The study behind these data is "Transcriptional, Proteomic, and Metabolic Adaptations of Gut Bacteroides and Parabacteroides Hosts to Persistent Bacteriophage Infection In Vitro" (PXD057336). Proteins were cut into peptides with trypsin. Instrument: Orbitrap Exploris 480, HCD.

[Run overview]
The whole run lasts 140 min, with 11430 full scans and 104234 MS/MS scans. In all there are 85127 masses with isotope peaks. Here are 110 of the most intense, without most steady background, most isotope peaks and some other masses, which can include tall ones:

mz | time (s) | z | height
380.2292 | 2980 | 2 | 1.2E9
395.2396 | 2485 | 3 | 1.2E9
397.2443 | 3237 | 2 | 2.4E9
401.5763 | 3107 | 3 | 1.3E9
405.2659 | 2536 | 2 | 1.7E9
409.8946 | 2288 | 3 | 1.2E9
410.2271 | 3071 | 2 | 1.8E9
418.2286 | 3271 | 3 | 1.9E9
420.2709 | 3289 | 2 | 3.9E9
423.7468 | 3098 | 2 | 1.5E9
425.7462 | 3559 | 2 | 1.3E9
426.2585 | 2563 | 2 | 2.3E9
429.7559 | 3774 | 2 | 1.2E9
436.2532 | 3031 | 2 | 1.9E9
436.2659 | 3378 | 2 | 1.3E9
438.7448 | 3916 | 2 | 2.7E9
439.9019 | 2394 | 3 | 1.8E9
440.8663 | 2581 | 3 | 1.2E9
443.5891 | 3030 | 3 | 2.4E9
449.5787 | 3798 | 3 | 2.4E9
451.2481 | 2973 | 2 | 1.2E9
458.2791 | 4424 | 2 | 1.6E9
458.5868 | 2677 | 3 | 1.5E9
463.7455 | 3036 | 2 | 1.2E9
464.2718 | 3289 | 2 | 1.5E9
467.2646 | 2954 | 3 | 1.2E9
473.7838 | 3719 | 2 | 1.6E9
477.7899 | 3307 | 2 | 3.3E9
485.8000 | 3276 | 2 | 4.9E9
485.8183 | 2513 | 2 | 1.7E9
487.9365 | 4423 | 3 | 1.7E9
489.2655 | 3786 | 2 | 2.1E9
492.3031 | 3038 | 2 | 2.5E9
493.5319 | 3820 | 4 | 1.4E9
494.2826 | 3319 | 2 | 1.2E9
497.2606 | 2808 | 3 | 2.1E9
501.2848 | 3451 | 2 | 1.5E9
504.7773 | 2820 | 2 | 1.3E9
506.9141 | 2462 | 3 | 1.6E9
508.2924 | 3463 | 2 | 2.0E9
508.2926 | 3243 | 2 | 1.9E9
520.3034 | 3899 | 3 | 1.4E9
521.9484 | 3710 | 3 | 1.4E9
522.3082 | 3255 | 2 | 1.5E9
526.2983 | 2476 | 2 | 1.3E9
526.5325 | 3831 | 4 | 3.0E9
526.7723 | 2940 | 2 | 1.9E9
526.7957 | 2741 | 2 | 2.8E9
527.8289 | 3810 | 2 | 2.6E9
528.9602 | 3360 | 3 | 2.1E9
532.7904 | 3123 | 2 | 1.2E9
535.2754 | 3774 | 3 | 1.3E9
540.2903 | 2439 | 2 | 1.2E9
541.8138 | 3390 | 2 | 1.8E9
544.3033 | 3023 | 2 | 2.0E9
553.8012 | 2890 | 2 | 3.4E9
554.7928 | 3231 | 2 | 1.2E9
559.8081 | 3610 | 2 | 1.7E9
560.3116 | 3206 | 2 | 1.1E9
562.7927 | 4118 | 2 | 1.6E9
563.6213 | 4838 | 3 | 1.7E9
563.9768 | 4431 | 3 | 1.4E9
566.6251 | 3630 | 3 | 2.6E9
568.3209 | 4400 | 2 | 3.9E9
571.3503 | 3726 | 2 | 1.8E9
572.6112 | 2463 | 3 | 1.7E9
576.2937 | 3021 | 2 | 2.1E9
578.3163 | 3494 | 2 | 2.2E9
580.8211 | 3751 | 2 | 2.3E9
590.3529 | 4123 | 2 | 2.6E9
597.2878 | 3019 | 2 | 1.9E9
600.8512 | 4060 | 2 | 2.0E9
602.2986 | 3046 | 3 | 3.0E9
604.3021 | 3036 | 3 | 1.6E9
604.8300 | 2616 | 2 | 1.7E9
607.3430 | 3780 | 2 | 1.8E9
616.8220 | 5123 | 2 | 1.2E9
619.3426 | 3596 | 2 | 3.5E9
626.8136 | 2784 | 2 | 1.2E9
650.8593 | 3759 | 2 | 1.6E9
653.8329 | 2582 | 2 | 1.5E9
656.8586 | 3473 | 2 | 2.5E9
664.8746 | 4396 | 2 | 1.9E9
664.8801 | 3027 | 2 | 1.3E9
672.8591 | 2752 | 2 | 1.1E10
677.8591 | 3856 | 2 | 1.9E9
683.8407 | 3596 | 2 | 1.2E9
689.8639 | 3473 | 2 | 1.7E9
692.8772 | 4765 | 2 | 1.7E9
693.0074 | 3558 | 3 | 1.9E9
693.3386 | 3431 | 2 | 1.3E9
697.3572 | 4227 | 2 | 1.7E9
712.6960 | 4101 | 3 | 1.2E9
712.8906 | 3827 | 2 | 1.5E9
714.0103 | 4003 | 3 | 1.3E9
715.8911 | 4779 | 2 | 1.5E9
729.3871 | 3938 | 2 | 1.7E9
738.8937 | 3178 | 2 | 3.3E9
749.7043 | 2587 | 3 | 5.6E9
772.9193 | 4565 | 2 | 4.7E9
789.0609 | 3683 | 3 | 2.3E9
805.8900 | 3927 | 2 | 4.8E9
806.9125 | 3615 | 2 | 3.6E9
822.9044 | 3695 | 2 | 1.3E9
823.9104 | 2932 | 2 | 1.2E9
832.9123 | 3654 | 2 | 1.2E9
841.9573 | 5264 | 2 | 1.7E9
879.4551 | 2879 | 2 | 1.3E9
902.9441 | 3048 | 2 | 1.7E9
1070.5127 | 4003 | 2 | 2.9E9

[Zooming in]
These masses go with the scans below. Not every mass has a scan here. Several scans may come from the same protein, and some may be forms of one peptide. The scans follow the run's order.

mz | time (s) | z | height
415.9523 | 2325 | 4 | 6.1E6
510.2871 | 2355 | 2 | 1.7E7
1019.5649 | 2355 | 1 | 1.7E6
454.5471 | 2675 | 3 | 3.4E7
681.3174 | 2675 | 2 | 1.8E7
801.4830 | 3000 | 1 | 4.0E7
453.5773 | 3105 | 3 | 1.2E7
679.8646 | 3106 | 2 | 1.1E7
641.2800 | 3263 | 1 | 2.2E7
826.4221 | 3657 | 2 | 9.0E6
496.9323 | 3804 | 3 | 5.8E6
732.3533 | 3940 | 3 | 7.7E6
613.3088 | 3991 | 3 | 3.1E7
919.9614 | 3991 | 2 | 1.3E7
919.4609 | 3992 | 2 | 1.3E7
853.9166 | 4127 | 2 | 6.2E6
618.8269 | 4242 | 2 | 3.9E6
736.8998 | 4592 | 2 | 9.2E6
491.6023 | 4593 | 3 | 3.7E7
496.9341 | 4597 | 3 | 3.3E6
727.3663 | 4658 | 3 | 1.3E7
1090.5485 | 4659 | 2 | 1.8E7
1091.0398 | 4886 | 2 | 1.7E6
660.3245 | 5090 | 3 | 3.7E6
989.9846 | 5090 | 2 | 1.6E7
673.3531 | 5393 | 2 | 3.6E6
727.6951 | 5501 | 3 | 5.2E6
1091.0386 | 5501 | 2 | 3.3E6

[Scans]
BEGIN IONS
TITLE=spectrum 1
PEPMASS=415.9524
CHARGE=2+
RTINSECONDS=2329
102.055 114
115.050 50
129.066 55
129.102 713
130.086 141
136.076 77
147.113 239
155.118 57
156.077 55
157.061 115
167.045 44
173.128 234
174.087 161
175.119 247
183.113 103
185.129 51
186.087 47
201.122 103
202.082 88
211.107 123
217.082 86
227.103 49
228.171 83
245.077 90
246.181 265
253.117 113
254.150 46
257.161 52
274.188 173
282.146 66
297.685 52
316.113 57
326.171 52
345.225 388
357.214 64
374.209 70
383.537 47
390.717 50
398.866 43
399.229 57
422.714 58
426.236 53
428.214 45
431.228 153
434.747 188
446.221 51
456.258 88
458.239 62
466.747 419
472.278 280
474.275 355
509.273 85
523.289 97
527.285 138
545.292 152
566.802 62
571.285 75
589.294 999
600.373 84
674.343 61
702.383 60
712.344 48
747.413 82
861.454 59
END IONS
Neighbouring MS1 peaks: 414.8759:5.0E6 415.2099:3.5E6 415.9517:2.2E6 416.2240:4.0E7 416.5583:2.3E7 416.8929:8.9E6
Top hit: none found
Part of the spectrum fits: VKESTIDEAVR, charge 3, m/z 416.23; its peaks: y1 175.119, b2 228.171, y2 274.188, y3 345.225, b3 357.214, b5 545.292, y5 589.294, y6 702.383

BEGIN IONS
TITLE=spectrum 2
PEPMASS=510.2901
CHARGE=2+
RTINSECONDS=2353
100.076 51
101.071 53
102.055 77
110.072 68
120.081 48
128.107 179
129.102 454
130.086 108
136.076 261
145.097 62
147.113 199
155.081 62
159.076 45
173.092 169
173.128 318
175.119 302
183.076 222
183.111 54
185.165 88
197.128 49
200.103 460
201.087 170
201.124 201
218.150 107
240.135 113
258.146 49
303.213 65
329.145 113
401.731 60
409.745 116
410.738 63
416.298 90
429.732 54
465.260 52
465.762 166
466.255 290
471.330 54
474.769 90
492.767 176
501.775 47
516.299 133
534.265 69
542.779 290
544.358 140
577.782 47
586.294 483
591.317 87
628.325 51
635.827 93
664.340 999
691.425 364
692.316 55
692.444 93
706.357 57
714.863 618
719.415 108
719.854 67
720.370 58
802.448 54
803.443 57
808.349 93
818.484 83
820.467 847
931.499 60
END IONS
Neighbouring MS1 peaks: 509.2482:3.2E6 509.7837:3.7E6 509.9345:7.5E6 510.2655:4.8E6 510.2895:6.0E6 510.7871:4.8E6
Top hit: AQEFQLKR
Confidence: 90%
Annotated peaks:
y1: 175.119
y2: 303.213
y3: 416.298
y4: 544.358
y5: 691.425
y6: 820.467
y6++: 410.738
y7++: 474.769
b2: 200.103
b3: 329.145
y6-NH3: 803.443
y6-H2O++: 401.731
y7-NH3: 931.499
y7-H2O++: 465.762
y7-NH3++: 466.255
b2-NH3: 183.076
prec-NH3++: 501.775
imm Q: 101.071
imm E: 102.055
imm F: 120.081

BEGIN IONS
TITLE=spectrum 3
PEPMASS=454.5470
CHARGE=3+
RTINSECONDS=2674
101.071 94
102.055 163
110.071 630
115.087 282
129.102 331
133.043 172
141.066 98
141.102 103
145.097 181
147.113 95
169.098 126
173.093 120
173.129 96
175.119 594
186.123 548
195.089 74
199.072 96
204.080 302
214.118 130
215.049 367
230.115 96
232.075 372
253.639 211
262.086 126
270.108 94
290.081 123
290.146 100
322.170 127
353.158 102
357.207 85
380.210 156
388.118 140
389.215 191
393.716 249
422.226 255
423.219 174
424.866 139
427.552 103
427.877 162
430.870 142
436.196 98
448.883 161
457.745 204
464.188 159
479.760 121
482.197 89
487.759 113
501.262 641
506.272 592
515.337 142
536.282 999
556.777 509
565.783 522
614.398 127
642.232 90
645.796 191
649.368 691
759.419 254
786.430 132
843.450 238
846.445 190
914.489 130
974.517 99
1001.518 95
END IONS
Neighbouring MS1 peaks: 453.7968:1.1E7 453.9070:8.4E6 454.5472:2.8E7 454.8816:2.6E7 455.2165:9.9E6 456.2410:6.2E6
Top hit: AC(+57.02)ESAGHIFVDR
Confidence: 99%
Annotated peaks:
y1: 175.119
y2: 290.146
y3: 389.215
y4: 536.282
y5: 649.368
y6: 786.430
y6++: 393.716
y7: 843.450
y7++: 422.226
y8: 914.489
y8++: 457.745
y9: 1001.518
y9++: 501.262
y10++: 565.783
y11++: 645.796
y11+++: 430.870
b2: 232.075
y10-H2O++: 556.777
a2: 204.080
internal GH: 195.089
internal C(+57.02)E-CO: 262.086
internal C(+57.02)E: 290.081
internal SAGH: 353.158
imm E: 102.055
imm H: 110.071
imm C(cam): 133.043

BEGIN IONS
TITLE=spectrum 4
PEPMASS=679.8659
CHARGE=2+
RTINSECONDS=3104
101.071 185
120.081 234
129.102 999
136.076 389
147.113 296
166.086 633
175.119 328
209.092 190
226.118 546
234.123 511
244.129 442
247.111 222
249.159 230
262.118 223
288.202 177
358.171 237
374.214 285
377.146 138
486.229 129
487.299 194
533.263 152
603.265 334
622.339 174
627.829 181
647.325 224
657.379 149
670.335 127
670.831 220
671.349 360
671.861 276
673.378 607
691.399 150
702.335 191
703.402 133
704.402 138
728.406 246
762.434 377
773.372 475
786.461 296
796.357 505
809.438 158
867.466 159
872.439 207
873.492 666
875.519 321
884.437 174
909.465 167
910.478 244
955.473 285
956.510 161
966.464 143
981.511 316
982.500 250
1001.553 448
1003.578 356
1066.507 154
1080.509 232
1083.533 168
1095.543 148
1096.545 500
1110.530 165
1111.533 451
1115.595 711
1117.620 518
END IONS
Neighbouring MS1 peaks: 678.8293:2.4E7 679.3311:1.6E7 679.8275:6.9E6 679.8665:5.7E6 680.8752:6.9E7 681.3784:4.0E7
Top hit: DKNQSIWIAQR
Confidence: 99%
Annotated peaks:
y1: 175.119
y3: 374.214
y4: 487.299
y5: 673.378
y6: 786.461
y7: 873.492
y8: 1001.553
y9: 1115.595
b2: 244.129
b3: 358.171
b4: 486.229
b2-H2O: 226.118
prec-NH3++: 671.349
imm Q: 101.071

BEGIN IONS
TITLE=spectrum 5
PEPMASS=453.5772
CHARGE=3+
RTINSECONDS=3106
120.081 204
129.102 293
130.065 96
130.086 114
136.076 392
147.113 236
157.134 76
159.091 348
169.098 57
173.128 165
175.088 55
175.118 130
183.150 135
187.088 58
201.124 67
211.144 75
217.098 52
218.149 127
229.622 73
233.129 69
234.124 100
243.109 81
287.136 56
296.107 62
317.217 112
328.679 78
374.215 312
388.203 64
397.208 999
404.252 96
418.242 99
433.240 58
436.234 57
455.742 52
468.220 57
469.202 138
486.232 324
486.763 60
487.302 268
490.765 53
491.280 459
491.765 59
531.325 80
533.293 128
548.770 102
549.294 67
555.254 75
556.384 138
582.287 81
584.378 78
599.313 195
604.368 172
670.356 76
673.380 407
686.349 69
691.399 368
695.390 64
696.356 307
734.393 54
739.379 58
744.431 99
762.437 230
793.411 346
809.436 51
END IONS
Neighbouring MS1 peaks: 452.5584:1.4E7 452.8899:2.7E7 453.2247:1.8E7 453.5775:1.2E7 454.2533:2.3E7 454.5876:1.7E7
The same neutral mass as scan 4, at another charge and at about the same time. The peaks in common include that scan's b4, y1, y3, y4 and y5.
Top hit: DKNQSIWIAQR
Confidence: 99%
Annotated peaks:
y1: 175.118
y3: 374.215
y4: 487.302
y5: 673.380
b4: 486.232
b5++: 287.136
b6: 686.349
y5-NH3++: 328.679
y9-H2O++: 549.294
b4-H2O: 468.220
b4-NH3: 469.202
b5-H2O: 555.254
imm W: 159.091
Probably mixed in: DKNGAIASLSSVAK, charge 3, m/z 454.25; its peaks: y1 147.113, y2 218.149, y3 317.217, y4 404.252, y5 491.280, b6 599.313, y6 604.368, b7 670.356, y7 691.399, y8 762.437

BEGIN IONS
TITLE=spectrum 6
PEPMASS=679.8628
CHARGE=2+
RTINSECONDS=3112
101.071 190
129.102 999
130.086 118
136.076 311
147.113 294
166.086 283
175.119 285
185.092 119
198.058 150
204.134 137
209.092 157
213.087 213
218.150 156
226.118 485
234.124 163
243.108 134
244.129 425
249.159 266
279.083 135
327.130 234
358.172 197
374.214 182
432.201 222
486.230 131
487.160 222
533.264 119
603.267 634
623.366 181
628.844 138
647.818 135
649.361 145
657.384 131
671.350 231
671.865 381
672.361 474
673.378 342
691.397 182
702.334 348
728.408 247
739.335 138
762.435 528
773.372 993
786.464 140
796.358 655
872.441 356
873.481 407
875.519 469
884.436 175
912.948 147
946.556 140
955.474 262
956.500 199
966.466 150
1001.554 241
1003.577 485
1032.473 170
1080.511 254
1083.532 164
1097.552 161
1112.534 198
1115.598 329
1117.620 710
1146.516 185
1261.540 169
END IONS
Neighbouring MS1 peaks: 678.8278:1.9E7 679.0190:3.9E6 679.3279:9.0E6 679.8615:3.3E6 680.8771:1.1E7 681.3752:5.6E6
The same neutral mass as scan 5, at another charge and at about the same time. The peaks in common include that scan's b4, y1, y3 and y5.
Top hit: DKNQSIWIAQR
Confidence: 99%
Annotated peaks:
y1: 175.119
y3: 374.214
y5: 673.378
y6: 786.464
y8: 1001.554
y9: 1115.598
b2: 244.129
b3: 358.172
b4: 486.230
b2-H2O: 226.118
prec-NH3++: 671.350
imm Q: 101.071
Probably mixed in: M(+15.99)MNGIGGSGDFTR, charge 2, m/z 679.79; its peaks: b2 279.083, y7 739.335, y8 796.358, y10 966.466, y11 1080.511

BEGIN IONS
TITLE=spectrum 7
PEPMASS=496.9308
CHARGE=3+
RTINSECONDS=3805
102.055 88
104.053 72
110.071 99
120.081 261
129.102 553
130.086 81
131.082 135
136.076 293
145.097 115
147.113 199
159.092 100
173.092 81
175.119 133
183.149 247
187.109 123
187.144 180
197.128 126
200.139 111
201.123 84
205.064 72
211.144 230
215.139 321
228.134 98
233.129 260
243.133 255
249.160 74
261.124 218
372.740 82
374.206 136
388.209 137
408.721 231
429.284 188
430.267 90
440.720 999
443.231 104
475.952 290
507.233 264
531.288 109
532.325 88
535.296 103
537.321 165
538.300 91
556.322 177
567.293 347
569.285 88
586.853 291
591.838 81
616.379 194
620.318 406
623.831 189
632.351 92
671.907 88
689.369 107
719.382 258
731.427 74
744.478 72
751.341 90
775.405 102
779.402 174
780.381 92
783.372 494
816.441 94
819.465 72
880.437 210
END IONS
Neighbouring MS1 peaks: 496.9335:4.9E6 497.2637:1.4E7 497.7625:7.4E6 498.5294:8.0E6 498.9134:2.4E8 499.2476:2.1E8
Top hit: IELPNKDM(+15.99)PFLR
Confidence: 90%
Annotated peaks:
y1: 175.119
y4: 532.325
y9++: 567.293
y10++: 623.831
b2: 243.133
y9-CH4SO++: 535.296
y10-CH4SO++: 591.838
a2: 215.139
imm E: 102.055
imm M: 104.053
imm F: 120.081
Probably mixed in: LPYLANM(+15.99)R, charge 2, m/z 497.26; its peaks: b2 211.144, b3 374.206, y4 507.233, y5 620.318, y7 880.437

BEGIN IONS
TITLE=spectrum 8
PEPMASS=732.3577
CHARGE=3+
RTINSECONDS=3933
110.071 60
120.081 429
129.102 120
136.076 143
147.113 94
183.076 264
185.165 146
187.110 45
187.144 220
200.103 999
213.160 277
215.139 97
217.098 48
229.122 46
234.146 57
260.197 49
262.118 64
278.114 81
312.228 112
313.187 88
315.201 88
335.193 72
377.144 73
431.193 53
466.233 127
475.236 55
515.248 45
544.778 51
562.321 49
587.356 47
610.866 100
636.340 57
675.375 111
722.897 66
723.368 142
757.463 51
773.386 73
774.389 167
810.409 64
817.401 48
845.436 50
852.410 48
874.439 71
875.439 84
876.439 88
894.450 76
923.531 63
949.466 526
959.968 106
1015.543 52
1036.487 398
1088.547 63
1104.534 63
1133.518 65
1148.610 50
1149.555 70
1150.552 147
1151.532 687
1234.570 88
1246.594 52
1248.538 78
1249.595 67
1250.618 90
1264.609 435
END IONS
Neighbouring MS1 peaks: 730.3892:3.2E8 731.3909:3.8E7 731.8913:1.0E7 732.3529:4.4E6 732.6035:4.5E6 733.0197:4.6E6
Top hit: not identified

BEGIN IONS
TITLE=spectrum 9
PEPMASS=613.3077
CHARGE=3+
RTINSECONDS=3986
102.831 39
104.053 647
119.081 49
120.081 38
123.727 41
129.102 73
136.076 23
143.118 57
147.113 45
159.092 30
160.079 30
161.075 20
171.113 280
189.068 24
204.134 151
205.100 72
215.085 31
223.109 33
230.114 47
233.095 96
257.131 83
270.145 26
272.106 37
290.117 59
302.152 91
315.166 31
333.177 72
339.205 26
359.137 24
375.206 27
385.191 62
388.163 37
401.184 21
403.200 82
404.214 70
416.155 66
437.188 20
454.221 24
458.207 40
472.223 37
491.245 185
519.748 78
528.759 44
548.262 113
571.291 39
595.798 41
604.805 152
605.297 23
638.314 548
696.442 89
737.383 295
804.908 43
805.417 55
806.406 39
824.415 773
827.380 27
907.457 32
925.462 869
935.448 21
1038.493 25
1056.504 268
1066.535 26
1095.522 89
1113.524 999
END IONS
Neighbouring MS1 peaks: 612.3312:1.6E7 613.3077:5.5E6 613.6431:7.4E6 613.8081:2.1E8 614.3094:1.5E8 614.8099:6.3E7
Top hit: TQADDLKNMQTGLFGAK
Confidence: 60%
Annotated peaks:
y1: 147.113
y10: 1066.535
y15++: 804.908
b2: 230.114
y1-H2O: 129.102
y9-NH3: 935.448
imm M: 104.053
imm F: 120.081
y15++ 13C: 805.417
Probably mixed in: IGMTSVFSAEGK, charge 2, m/z 613.81; its peaks: b2 171.113, y2 204.134, b3 302.152, y3 333.177, b4 403.200, y4 404.214, y5 491.245, y6 638.314, y7 737.383, y8 824.415, y9 925.462, y10 1056.504, y11 1113.524

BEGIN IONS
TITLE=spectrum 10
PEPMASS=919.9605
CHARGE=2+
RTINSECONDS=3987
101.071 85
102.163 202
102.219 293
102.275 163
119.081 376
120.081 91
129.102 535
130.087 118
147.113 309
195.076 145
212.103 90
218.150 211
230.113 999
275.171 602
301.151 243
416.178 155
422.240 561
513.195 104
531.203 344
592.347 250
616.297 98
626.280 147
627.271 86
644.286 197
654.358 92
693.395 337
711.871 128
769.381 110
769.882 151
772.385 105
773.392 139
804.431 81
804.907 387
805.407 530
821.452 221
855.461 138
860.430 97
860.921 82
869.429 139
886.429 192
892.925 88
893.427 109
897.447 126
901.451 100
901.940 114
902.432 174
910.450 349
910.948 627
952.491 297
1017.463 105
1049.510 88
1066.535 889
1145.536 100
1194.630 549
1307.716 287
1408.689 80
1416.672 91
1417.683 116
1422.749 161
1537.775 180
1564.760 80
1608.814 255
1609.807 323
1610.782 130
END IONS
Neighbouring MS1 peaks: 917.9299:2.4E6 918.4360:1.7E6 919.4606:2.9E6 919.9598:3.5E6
Top hit: TQADDLKNMQTGLFGAK picked at isotope +1
Confidence: 99%
Annotated peaks:
y1: 147.113
y2: 218.150
y3: 275.171
y4: 422.240
y6: 592.347
y7: 693.395
y8: 821.452
y9: 952.491
y10: 1066.535
y11: 1194.630
y12: 1307.716
y12++: 654.358
y13: 1422.749
y13++: 711.871
y14: 1537.775
y14++: 769.381
y15: 1608.814
y15++: 804.907
b2: 230.113
b3: 301.151
b4: 416.178
b5: 531.203
b6: 644.286
b7: 772.385
b8: 886.429
b9: 1017.463
b10: 1145.536
b13: 1416.672
y1-H2O: 129.102
y1-NH3: 130.087
y8-NH3: 804.431
y10-NH3: 1049.510
y16-NH3++: 860.430
b2-H2O: 212.103
b5-H2O: 513.195
b6-H2O: 626.280
b6-NH3: 627.271
a6: 616.297
prec-H2O++: 910.450
prec-NH3++: 910.948
imm Q: 101.071
imm F: 120.081
y14++ 13C: 769.882
b7 13C: 773.392
y15++ 13C: 805.407
b13 13C: 1417.683
y15 13C: 1609.807

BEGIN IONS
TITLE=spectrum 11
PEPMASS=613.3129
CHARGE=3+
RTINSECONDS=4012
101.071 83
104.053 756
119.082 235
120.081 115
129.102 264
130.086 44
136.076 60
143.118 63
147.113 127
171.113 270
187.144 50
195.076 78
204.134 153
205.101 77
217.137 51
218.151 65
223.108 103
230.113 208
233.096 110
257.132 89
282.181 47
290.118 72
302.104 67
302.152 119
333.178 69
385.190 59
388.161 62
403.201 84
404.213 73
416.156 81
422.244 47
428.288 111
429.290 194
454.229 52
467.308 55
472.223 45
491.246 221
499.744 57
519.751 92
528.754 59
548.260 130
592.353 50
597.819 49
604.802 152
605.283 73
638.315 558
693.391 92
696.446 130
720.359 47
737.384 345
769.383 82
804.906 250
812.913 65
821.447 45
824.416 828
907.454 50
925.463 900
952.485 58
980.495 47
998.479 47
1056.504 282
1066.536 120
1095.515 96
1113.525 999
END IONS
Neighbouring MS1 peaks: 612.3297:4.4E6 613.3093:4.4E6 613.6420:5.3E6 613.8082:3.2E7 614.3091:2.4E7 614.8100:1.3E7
Top hit: TQADDLKNMQTGLFGAK
Confidence: 90%
Annotated peaks:
y1: 147.113
y2: 218.151
y4: 422.244
y6: 592.353
y7: 693.391
y8: 821.447
y9: 952.485
y10: 1066.536
y11++: 597.819
y14++: 769.383
y15++: 804.906
b2: 230.113
y1-H2O: 129.102
y1-NH3: 130.086
imm Q: 101.071
imm M: 104.053
imm F: 120.081
Probably mixed in: IGMTSVFSAEGK, charge 2, m/z 613.81; its peaks: b2 171.113, y2 204.134, b3 302.152, y3 333.178, b4 403.201, y4 404.213, y5 491.246, y6 638.315, y7 737.384, y8 824.416, y9 925.463, y10 1056.504, y11 1113.525

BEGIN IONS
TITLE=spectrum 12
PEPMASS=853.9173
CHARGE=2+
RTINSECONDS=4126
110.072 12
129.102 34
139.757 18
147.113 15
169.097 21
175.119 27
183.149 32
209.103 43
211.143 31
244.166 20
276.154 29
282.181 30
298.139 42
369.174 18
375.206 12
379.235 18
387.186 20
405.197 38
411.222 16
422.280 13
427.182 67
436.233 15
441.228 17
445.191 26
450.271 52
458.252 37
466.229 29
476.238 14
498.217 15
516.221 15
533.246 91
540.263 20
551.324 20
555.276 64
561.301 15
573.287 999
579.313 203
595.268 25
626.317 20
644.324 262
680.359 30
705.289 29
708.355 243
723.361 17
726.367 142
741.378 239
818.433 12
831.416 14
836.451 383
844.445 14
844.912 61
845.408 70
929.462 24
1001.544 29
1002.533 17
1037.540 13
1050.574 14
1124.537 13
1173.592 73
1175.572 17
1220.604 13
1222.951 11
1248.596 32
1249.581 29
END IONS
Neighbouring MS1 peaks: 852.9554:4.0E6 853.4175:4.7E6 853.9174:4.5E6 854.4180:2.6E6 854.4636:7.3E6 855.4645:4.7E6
Top hit: AHQFVLEADQVM(+15.99)FR
Confidence: 50%
Alternative assignments: RFNDGDTITVEPWR picked at isotope +1 (5%)
The evidence is split between these peptides.
Annotated peaks (top candidate):
y1: 175.119
y9: 1124.537
b2: 209.103
b11-H2O: 1220.604
prec-H2O++: 844.912
prec-NH3++: 845.408
imm H: 110.072

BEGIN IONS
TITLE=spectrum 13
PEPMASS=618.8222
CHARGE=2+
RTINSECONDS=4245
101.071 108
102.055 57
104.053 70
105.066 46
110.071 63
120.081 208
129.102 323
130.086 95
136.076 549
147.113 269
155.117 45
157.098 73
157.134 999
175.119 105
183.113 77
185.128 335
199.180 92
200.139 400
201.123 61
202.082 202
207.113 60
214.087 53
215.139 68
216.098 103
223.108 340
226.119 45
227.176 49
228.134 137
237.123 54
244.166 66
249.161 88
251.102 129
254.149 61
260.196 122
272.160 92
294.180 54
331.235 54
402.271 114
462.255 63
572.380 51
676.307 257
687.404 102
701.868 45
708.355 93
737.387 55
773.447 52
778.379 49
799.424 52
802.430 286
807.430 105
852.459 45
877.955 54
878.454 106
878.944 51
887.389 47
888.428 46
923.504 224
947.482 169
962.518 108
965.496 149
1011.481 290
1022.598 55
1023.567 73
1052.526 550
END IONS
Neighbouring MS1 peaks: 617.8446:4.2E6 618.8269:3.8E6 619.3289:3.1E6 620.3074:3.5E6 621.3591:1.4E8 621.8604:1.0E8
Top hit: AISYDDAVAALK
Confidence: 90%
Annotated peaks:
y1: 147.113
y2: 260.196
y3: 331.235
y4: 402.271
y6: 572.380
y7: 687.404
y8: 802.430
y9: 965.496
y10: 1052.526
b2: 185.128
b3: 272.160
y1-H2O: 129.102
y1-NH3: 130.086
y9-H2O: 947.482
b3-H2O: 254.149
a2: 157.134
a3: 244.166
internal IS-H2O: 183.113
internal IS: 201.123
internal SY-CO: 223.108
internal SY: 251.102
imm Y: 136.076

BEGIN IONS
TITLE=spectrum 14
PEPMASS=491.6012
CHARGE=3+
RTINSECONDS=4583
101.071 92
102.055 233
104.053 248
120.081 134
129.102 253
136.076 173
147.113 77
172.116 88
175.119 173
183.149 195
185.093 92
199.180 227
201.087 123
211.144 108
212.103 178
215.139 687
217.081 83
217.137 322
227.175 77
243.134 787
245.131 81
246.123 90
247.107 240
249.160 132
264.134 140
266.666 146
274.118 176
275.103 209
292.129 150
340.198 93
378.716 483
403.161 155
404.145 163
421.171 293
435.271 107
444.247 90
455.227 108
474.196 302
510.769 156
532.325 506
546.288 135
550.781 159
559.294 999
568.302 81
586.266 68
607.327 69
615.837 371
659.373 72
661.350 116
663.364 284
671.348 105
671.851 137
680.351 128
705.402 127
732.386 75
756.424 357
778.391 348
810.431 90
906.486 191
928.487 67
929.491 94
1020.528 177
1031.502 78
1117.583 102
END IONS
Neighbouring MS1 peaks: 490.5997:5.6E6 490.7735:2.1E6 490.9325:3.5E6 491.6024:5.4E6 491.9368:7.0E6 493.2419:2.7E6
Against scan 7, this peptide measures about 15.99 Da lighter. Recurring here: scan 7's b2, y1 and y4. Moved by the same mass, divided by the ion's charge: that scan's y9++ to 559.294, y10++ to 615.837.
Top hit: IELPNKDMPFLR
Confidence: 99%
Annotated peaks:
y1: 175.119
y3: 435.271
y4: 532.325
y4++: 266.666
y5: 663.364
y6: 778.391
y7: 906.486
y8: 1020.528
y8++: 510.769
y9: 1117.583
y9++: 559.294
y10++: 615.837
y11++: 680.351
b2: 243.134
b7: 810.431
y9-NH3++: 550.781
y10-NH3++: 607.327
y11-H2O++: 671.348
y11-NH3++: 671.851
a2: 215.139
internal LP-CO: 183.149
internal LP: 211.144
internal PN: 212.103
internal PNK: 340.198
internal PNKD: 455.227
internal PNKDM: 586.266
imm E: 102.055
imm M: 104.053
imm F: 120.081

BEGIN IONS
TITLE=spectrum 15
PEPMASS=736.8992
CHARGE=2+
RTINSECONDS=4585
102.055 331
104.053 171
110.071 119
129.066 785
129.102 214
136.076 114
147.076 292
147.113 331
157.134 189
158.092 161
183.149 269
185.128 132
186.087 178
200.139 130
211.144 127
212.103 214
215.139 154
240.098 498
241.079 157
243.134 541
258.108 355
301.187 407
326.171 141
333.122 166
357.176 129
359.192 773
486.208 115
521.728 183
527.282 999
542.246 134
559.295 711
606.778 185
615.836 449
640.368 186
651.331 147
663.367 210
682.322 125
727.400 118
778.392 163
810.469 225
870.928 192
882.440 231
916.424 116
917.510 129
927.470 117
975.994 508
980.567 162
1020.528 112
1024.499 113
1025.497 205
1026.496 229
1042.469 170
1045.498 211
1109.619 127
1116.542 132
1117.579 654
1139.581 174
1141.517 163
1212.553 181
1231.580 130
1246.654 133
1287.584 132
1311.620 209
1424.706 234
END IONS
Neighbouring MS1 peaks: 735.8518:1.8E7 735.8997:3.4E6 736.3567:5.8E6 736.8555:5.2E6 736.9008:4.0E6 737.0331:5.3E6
The same neutral mass as scan 14, in a different charge state and at about the same time. The peaks in common include scan 14's b2, y5, y6, y8, y9, y9++ and y10++.
Top hit: IELPNKDMPFLR
Confidence: 90%
Annotated peaks:
y5: 663.367
y6: 778.392
y8: 1020.528
y9: 1117.579
y9++: 559.295
y10++: 615.836
b2: 243.134
y1-NH3: 158.092
a2: 215.139
imm E: 102.055
imm M: 104.053
Probably mixed in: EQPLDTDYHEAVAVIPAPDK, charge 3, m/z 736.70; its peaks: y1 147.113, b2 258.108, y3 359.192, y5 527.282, y6 640.368, y8 810.469, y11 1109.619

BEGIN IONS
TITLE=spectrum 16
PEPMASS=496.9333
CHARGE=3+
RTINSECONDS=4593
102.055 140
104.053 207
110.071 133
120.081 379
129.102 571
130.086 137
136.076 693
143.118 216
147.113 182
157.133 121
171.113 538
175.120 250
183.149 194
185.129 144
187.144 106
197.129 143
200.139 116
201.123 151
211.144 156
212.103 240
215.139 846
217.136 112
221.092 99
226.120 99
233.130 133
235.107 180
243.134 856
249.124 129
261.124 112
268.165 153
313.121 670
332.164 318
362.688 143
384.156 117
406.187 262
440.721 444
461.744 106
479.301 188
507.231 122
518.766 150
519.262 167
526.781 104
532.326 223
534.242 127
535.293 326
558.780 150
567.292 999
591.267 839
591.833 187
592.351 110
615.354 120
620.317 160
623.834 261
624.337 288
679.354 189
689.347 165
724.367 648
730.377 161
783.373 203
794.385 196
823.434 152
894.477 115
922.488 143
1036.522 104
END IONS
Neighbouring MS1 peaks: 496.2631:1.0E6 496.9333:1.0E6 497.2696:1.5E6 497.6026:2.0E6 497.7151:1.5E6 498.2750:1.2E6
The same precursor as scan 7, but 13 min later. Recurring here: scan 7's b2, y1, y4, y9++ and y10++.
Top hit: IELPNKDM(+15.99)PFLR
Confidence: 99%
Annotated peaks:
y1: 175.120
y4: 532.326
y5: 679.354
y6: 794.385
y7: 922.488
y7++: 461.744
y8: 1036.522
y8++: 518.766
y9++: 567.292
y10++: 623.834
b2: 243.134
y9-CH4SO++: 535.293
y9-NH3++: 558.780
y10-CH4SO++: 591.833
a2: 215.139
imm E: 102.055
imm M: 104.053
imm F: 120.081
y10++ 13C: 624.337

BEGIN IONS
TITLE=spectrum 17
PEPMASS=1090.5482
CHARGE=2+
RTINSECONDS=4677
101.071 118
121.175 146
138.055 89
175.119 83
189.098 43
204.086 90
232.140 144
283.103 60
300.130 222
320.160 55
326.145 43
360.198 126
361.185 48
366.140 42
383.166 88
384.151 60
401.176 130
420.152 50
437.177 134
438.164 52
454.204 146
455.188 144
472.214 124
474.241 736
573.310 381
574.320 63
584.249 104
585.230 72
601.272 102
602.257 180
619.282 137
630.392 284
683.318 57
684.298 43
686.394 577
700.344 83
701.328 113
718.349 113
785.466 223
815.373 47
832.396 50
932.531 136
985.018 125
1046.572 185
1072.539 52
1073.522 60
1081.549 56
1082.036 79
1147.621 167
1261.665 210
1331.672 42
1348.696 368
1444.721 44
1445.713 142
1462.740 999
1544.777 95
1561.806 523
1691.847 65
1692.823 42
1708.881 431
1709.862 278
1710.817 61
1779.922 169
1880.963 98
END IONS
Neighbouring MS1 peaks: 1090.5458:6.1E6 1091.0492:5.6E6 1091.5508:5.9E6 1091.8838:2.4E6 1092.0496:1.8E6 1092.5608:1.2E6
Top hit: NGQTAFVNSNTNFVLVNQGR
Confidence: 99%
Annotated peaks:
y1: 175.119
y2: 232.140
y3: 360.198
y4: 474.241
y5: 573.310
y6: 686.394
y7: 785.466
y8: 932.531
y9: 1046.572
y10: 1147.621
y11: 1261.665
y12: 1348.696
y13: 1462.740
y14: 1561.806
y15: 1708.881
y16: 1779.922
y17: 1880.963
b3: 300.130
b4: 401.176
b5: 472.214
b6: 619.282
b7: 718.349
b8: 832.396
y12-NH3: 1331.672
y13-H2O: 1444.721
y13-NH3: 1445.713
y14-NH3: 1544.777
y15-NH3: 1691.847
b3-NH3: 283.103
b4-H2O: 383.166
b4-NH3: 384.151
b5-H2O: 454.204
b5-NH3: 455.188
b6-H2O: 601.272
b6-NH3: 602.257
b7-H2O: 700.344
b7-NH3: 701.328
b8-NH3: 815.373
prec-H2O++: 1081.549
prec-NH3++: 1082.036
internal TAF: 320.160
internal FVN: 361.185
imm Q: 101.071

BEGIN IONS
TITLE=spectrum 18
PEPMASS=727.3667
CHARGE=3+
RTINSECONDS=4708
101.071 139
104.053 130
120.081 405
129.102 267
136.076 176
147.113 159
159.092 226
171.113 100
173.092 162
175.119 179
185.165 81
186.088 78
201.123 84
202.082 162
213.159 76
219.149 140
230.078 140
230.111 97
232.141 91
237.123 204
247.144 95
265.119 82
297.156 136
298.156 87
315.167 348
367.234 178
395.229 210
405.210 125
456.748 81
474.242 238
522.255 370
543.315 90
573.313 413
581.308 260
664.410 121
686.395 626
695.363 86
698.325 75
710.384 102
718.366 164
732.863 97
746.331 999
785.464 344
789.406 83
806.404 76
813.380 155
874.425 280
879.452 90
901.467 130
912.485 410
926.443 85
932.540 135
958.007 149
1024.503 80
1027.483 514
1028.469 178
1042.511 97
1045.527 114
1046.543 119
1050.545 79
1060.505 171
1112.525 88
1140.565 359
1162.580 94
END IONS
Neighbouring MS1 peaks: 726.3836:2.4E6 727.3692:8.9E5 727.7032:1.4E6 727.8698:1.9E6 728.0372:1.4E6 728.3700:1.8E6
The same neutral mass as scan 17, at another charge. Recurring here: scan 17's y1, y2, y4, y5, y6, y7 and y8.
Top hit: NGQTAFVNSNTNFVLVNQGR
Confidence: 90%
Annotated peaks:
y1: 175.119
y2: 232.141
y4: 474.242
y5: 573.313
y6: 686.395
y7: 785.464
y8: 932.540
imm Q: 101.071
imm F: 120.081

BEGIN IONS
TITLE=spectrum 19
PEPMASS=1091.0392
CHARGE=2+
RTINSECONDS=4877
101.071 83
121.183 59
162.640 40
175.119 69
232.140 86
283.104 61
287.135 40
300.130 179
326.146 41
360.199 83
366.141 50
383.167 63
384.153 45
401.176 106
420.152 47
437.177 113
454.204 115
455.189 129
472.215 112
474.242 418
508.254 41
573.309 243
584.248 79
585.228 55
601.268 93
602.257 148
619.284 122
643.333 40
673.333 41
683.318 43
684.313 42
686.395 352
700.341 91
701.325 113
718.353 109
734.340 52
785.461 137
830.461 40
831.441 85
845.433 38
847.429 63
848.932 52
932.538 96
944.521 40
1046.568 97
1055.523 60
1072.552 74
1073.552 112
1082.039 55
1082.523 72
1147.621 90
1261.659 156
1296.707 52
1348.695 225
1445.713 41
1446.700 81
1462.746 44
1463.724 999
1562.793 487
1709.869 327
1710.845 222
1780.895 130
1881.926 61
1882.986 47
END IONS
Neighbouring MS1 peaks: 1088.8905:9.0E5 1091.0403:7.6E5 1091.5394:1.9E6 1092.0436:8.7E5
Compared with scan 17, this peptide measures about 0.98 Da heavier. The peaks in common include that scan's y5, y6, y7, y8, y9, y10, y11 and y12. Shifted by that mass: that scan's y13 to 1463.724, y14 to 1562.793, y15 to 1709.869, y16 to 1780.895.
Top hit: NGQTAFVN(+0.98)SNTNFVLVNQGR
Confidence: 99%
Annotated peaks:
y1: 175.119
y2: 232.140
y3: 360.199
y4: 474.242
y5: 573.309
y6: 686.395
y7: 785.461
y8: 932.538
y9: 1046.568
y10: 1147.621
y11: 1261.659
y12: 1348.695
y13: 1463.724
y14: 1562.793
y15: 1709.869
y16: 1780.895
b3: 300.130
b4: 401.176
b5: 472.215
b6: 619.284
b7: 718.353
y13-H2O: 1445.713
y13-NH3: 1446.700
b3-NH3: 283.104
b4-H2O: 383.167
b4-NH3: 384.153
b5-H2O: 454.204
b5-NH3: 455.189
b6-H2O: 601.268
b6-NH3: 602.257
b7-H2O: 700.341
b7-NH3: 701.325
prec-H2O++: 1082.039
prec-NH3++: 1082.523
internal GQT: 287.135
imm Q: 101.071

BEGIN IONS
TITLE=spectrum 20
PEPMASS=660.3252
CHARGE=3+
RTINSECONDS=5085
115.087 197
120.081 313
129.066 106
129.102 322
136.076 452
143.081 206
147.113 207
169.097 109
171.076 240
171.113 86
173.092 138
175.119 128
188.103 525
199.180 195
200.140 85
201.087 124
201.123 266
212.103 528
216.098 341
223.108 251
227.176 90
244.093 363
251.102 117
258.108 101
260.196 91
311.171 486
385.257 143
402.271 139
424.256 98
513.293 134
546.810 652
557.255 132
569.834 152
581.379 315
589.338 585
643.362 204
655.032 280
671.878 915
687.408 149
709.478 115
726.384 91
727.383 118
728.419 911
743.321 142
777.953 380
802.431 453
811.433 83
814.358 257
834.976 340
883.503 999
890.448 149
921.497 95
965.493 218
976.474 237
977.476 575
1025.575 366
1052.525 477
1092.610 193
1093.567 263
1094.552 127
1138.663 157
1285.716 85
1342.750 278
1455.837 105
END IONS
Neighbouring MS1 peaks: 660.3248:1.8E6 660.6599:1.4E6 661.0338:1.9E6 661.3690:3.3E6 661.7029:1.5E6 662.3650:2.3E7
Against scan 13, the neutral mass is about 742.32 Da heavier. Recurring here: that scan's y1, y2, y4, y7, y8, y9 and y10.
Top hit: AEEQVADAISYDDAVAALK
Confidence: 99%
Annotated peaks:
y1: 147.113
y2: 260.196
y4: 402.271
y7: 687.408
y8: 802.431
y9: 965.493
y10: 1052.525
b2: 201.087
b5: 557.255
b7: 743.321
b8: 814.358
y1-H2O: 129.102
a2: 173.092
imm Y: 136.076
Probably mixed in: NTPNVIGFLGGSDKPVPLR, charge 3, m/z 661.03; its peaks: y1 175.119, b2 216.098, y3 385.257, y5 581.379, y10 1025.575, y11 1138.663, y13 1342.750, y14 1455.837

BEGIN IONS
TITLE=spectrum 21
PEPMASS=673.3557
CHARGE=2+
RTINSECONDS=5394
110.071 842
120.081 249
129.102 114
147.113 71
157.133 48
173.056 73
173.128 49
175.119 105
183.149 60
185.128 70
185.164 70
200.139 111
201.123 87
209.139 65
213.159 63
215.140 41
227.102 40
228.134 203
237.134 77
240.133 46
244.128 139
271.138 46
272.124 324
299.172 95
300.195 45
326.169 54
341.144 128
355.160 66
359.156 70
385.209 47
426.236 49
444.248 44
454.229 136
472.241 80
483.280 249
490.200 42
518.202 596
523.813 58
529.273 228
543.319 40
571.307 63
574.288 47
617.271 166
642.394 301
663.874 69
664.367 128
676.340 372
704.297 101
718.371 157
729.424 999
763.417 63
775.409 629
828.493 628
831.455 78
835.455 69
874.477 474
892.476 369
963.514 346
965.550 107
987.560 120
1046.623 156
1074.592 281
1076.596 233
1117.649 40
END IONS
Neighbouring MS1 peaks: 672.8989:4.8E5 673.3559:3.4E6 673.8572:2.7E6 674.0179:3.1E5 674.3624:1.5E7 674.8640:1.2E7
Top hit: DGVSLVVFPEGAR
Confidence: 90%
Annotated peaks:
y1: 175.119
y5: 529.273
y6: 676.340
y7: 775.409
y8: 874.477
y9: 987.560
y10: 1074.592
b2: 173.056
b3: 272.124
b4: 359.156
b5: 472.241
b6: 571.307
b4-H2O: 341.144
b5-H2O: 454.229
a3: 244.128
a5: 444.248
internal PEGA: 355.160
imm F: 120.081

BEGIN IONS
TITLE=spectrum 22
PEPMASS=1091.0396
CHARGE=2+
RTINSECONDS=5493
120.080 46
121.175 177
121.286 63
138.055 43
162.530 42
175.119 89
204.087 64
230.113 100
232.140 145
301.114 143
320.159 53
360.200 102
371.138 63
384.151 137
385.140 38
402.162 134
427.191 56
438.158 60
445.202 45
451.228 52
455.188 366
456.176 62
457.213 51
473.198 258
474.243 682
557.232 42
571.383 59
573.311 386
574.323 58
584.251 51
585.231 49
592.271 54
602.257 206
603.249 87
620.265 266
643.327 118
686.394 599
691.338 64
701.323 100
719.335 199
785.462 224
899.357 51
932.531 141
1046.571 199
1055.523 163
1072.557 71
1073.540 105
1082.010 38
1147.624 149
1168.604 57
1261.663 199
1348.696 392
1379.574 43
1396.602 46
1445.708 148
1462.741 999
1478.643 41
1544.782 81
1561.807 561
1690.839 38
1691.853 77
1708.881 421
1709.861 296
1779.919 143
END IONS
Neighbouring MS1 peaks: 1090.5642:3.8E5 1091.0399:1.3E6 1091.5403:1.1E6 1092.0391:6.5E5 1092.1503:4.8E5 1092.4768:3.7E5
The same precursor as scan 19, but 10 min later. A modification may sit on another residue here, which would move the fragments between the two sites. Recurring here: that scan's y5, y6, y7, y8, y9, y10, y11 and y12.
Top hit: N(+0.98)GQTAFVNSNTNFVLVNQGR
Confidence: 95%
Annotated peaks:
y1: 175.119
y2: 232.140
y3: 360.200
y4: 474.243
y5: 573.311
y6: 686.394
y7: 785.462
y8: 932.531
y9: 1046.571
y10: 1147.624
y11: 1261.663
y12: 1348.696
y13: 1462.741
y14: 1561.807
y15: 1708.881
y16: 1779.919
b3: 301.114
b4: 402.162
b5: 473.198
b6: 620.265
b7: 719.335
b13: 1396.602
y4-NH3: 457.213
y13-NH3: 1445.708
y14-NH3: 1544.782
y15-NH3: 1691.853
b4-H2O: 384.151
b5-H2O: 455.188
b5-NH3: 456.176
b6-H2O: 602.257
b7-H2O: 701.323
b13-NH3: 1379.574
b14-NH3: 1478.643
a5: 445.202
a6: 592.271
a7: 691.338
internal QT: 230.113
internal TAF: 320.159
imm F: 120.080

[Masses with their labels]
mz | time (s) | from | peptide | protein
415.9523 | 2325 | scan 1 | unlabelled | -
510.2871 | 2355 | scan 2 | AQEFQLKR | Acyltransferase (A0A414LD77)
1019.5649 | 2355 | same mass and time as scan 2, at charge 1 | AQEFQLKR | Acyltransferase (A0A414LD77)
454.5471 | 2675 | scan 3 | AC(+57.02)ESAGHIFVDR | 1-acyl-sn-glycerol-3-phosphate acyltransferase (A0A139LSF5)
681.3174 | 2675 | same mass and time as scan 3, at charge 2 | AC(+57.02)ESAGHIFVDR | 1-acyl-sn-glycerol-3-phosphate acyltransferase (A0A139LSF5)
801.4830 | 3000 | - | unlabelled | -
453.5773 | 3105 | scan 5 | DKNQSIWIAQR | Acyltransferase (A0A414LD77)
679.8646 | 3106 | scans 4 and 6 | DKNQSIWIAQR | Acyltransferase (A0A414LD77)
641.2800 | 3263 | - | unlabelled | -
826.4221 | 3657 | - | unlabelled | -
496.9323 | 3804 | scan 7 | IELPNKDM(+15.99)PFLR | Acyltransferase (A0A414LD77)
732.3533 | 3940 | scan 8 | unlabelled | -
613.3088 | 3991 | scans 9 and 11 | TQADDLKNMQTGLFGAK | Acyltransferase (A0A414LD77)
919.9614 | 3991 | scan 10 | TQADDLKNMQTGLFGAK picked at isotope +1 | Acyltransferase (A0A414LD77)
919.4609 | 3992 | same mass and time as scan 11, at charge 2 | TQADDLKNMQTGLFGAK | Acyltransferase (A0A414LD77)
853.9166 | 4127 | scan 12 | AHQFVLEADQVM(+15.99)FR (uncertain) | DUF4251 domain-containing protein (A0A415A0K7), if the peptide is right
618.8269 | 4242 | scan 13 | AISYDDAVAALK | DUF4251 domain-containing protein (A0A415A0K7)
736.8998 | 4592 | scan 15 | IELPNKDMPFLR | Acyltransferase (A0A414LD77)
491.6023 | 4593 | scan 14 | IELPNKDMPFLR | Acyltransferase (A0A414LD77)
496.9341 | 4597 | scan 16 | IELPNKDM(+15.99)PFLR | Acyltransferase (A0A414LD77)
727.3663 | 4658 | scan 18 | NGQTAFVNSNTNFVLVNQGR | DUF4251 domain-containing protein (A0A415A0K7)
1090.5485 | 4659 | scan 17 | NGQTAFVNSNTNFVLVNQGR | DUF4251 domain-containing protein (A0A415A0K7)
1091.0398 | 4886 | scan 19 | NGQTAFVN(+0.98)SNTNFVLVNQGR | DUF4251 domain-containing protein (A0A415A0K7)
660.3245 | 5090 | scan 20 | AEEQVADAISYDDAVAALK | DUF4251 domain-containing protein (A0A415A0K7)
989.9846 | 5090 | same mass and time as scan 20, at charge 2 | AEEQVADAISYDDAVAALK | DUF4251 domain-containing protein (A0A415A0K7)
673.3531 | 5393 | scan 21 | DGVSLVVFPEGAR | 1-acyl-sn-glycerol-3-phosphate acyltransferase (A0A139LSF5)
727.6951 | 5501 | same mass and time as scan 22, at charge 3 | N(+0.98)GQTAFVNSNTNFVLVNQGR | DUF4251 domain-containing protein (A0A415A0K7)
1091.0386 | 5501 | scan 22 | N(+0.98)GQTAFVNSNTNFVLVNQGR | DUF4251 domain-containing protein (A0A415A0K7)

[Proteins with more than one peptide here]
- Scans 2, 4, 5, 6, 7, 10, 11, 14, 15 and 16: 4 peptides of Acyltransferase (DW712_09510, A0A414LD77, Bacteroides intestinalis). These scans cover residues 172-182, 235-242, 250-266 and 351-362 of its 385 residues. Scan 9 may belong here too.
- Scans 3 and 21: 2 peptides of 1-acyl-sn-glycerol-3-phosphate acyltransferase (HMPREF2531_00883, A0A139LSF5, Bacteroides intestinalis). These scans cover residues 114-125 and 144-156 of its 250 residues.
- Scans 13, 17, 18, 19, 20 and 22: 3 peptides of DUF4251 domain-containing protein (DWX27_19360, A0A415A0K7, Bacteroides intestinalis). These scans cover residues 46-64 and 79-98 of its 196 residues. Scan 12 may belong here too.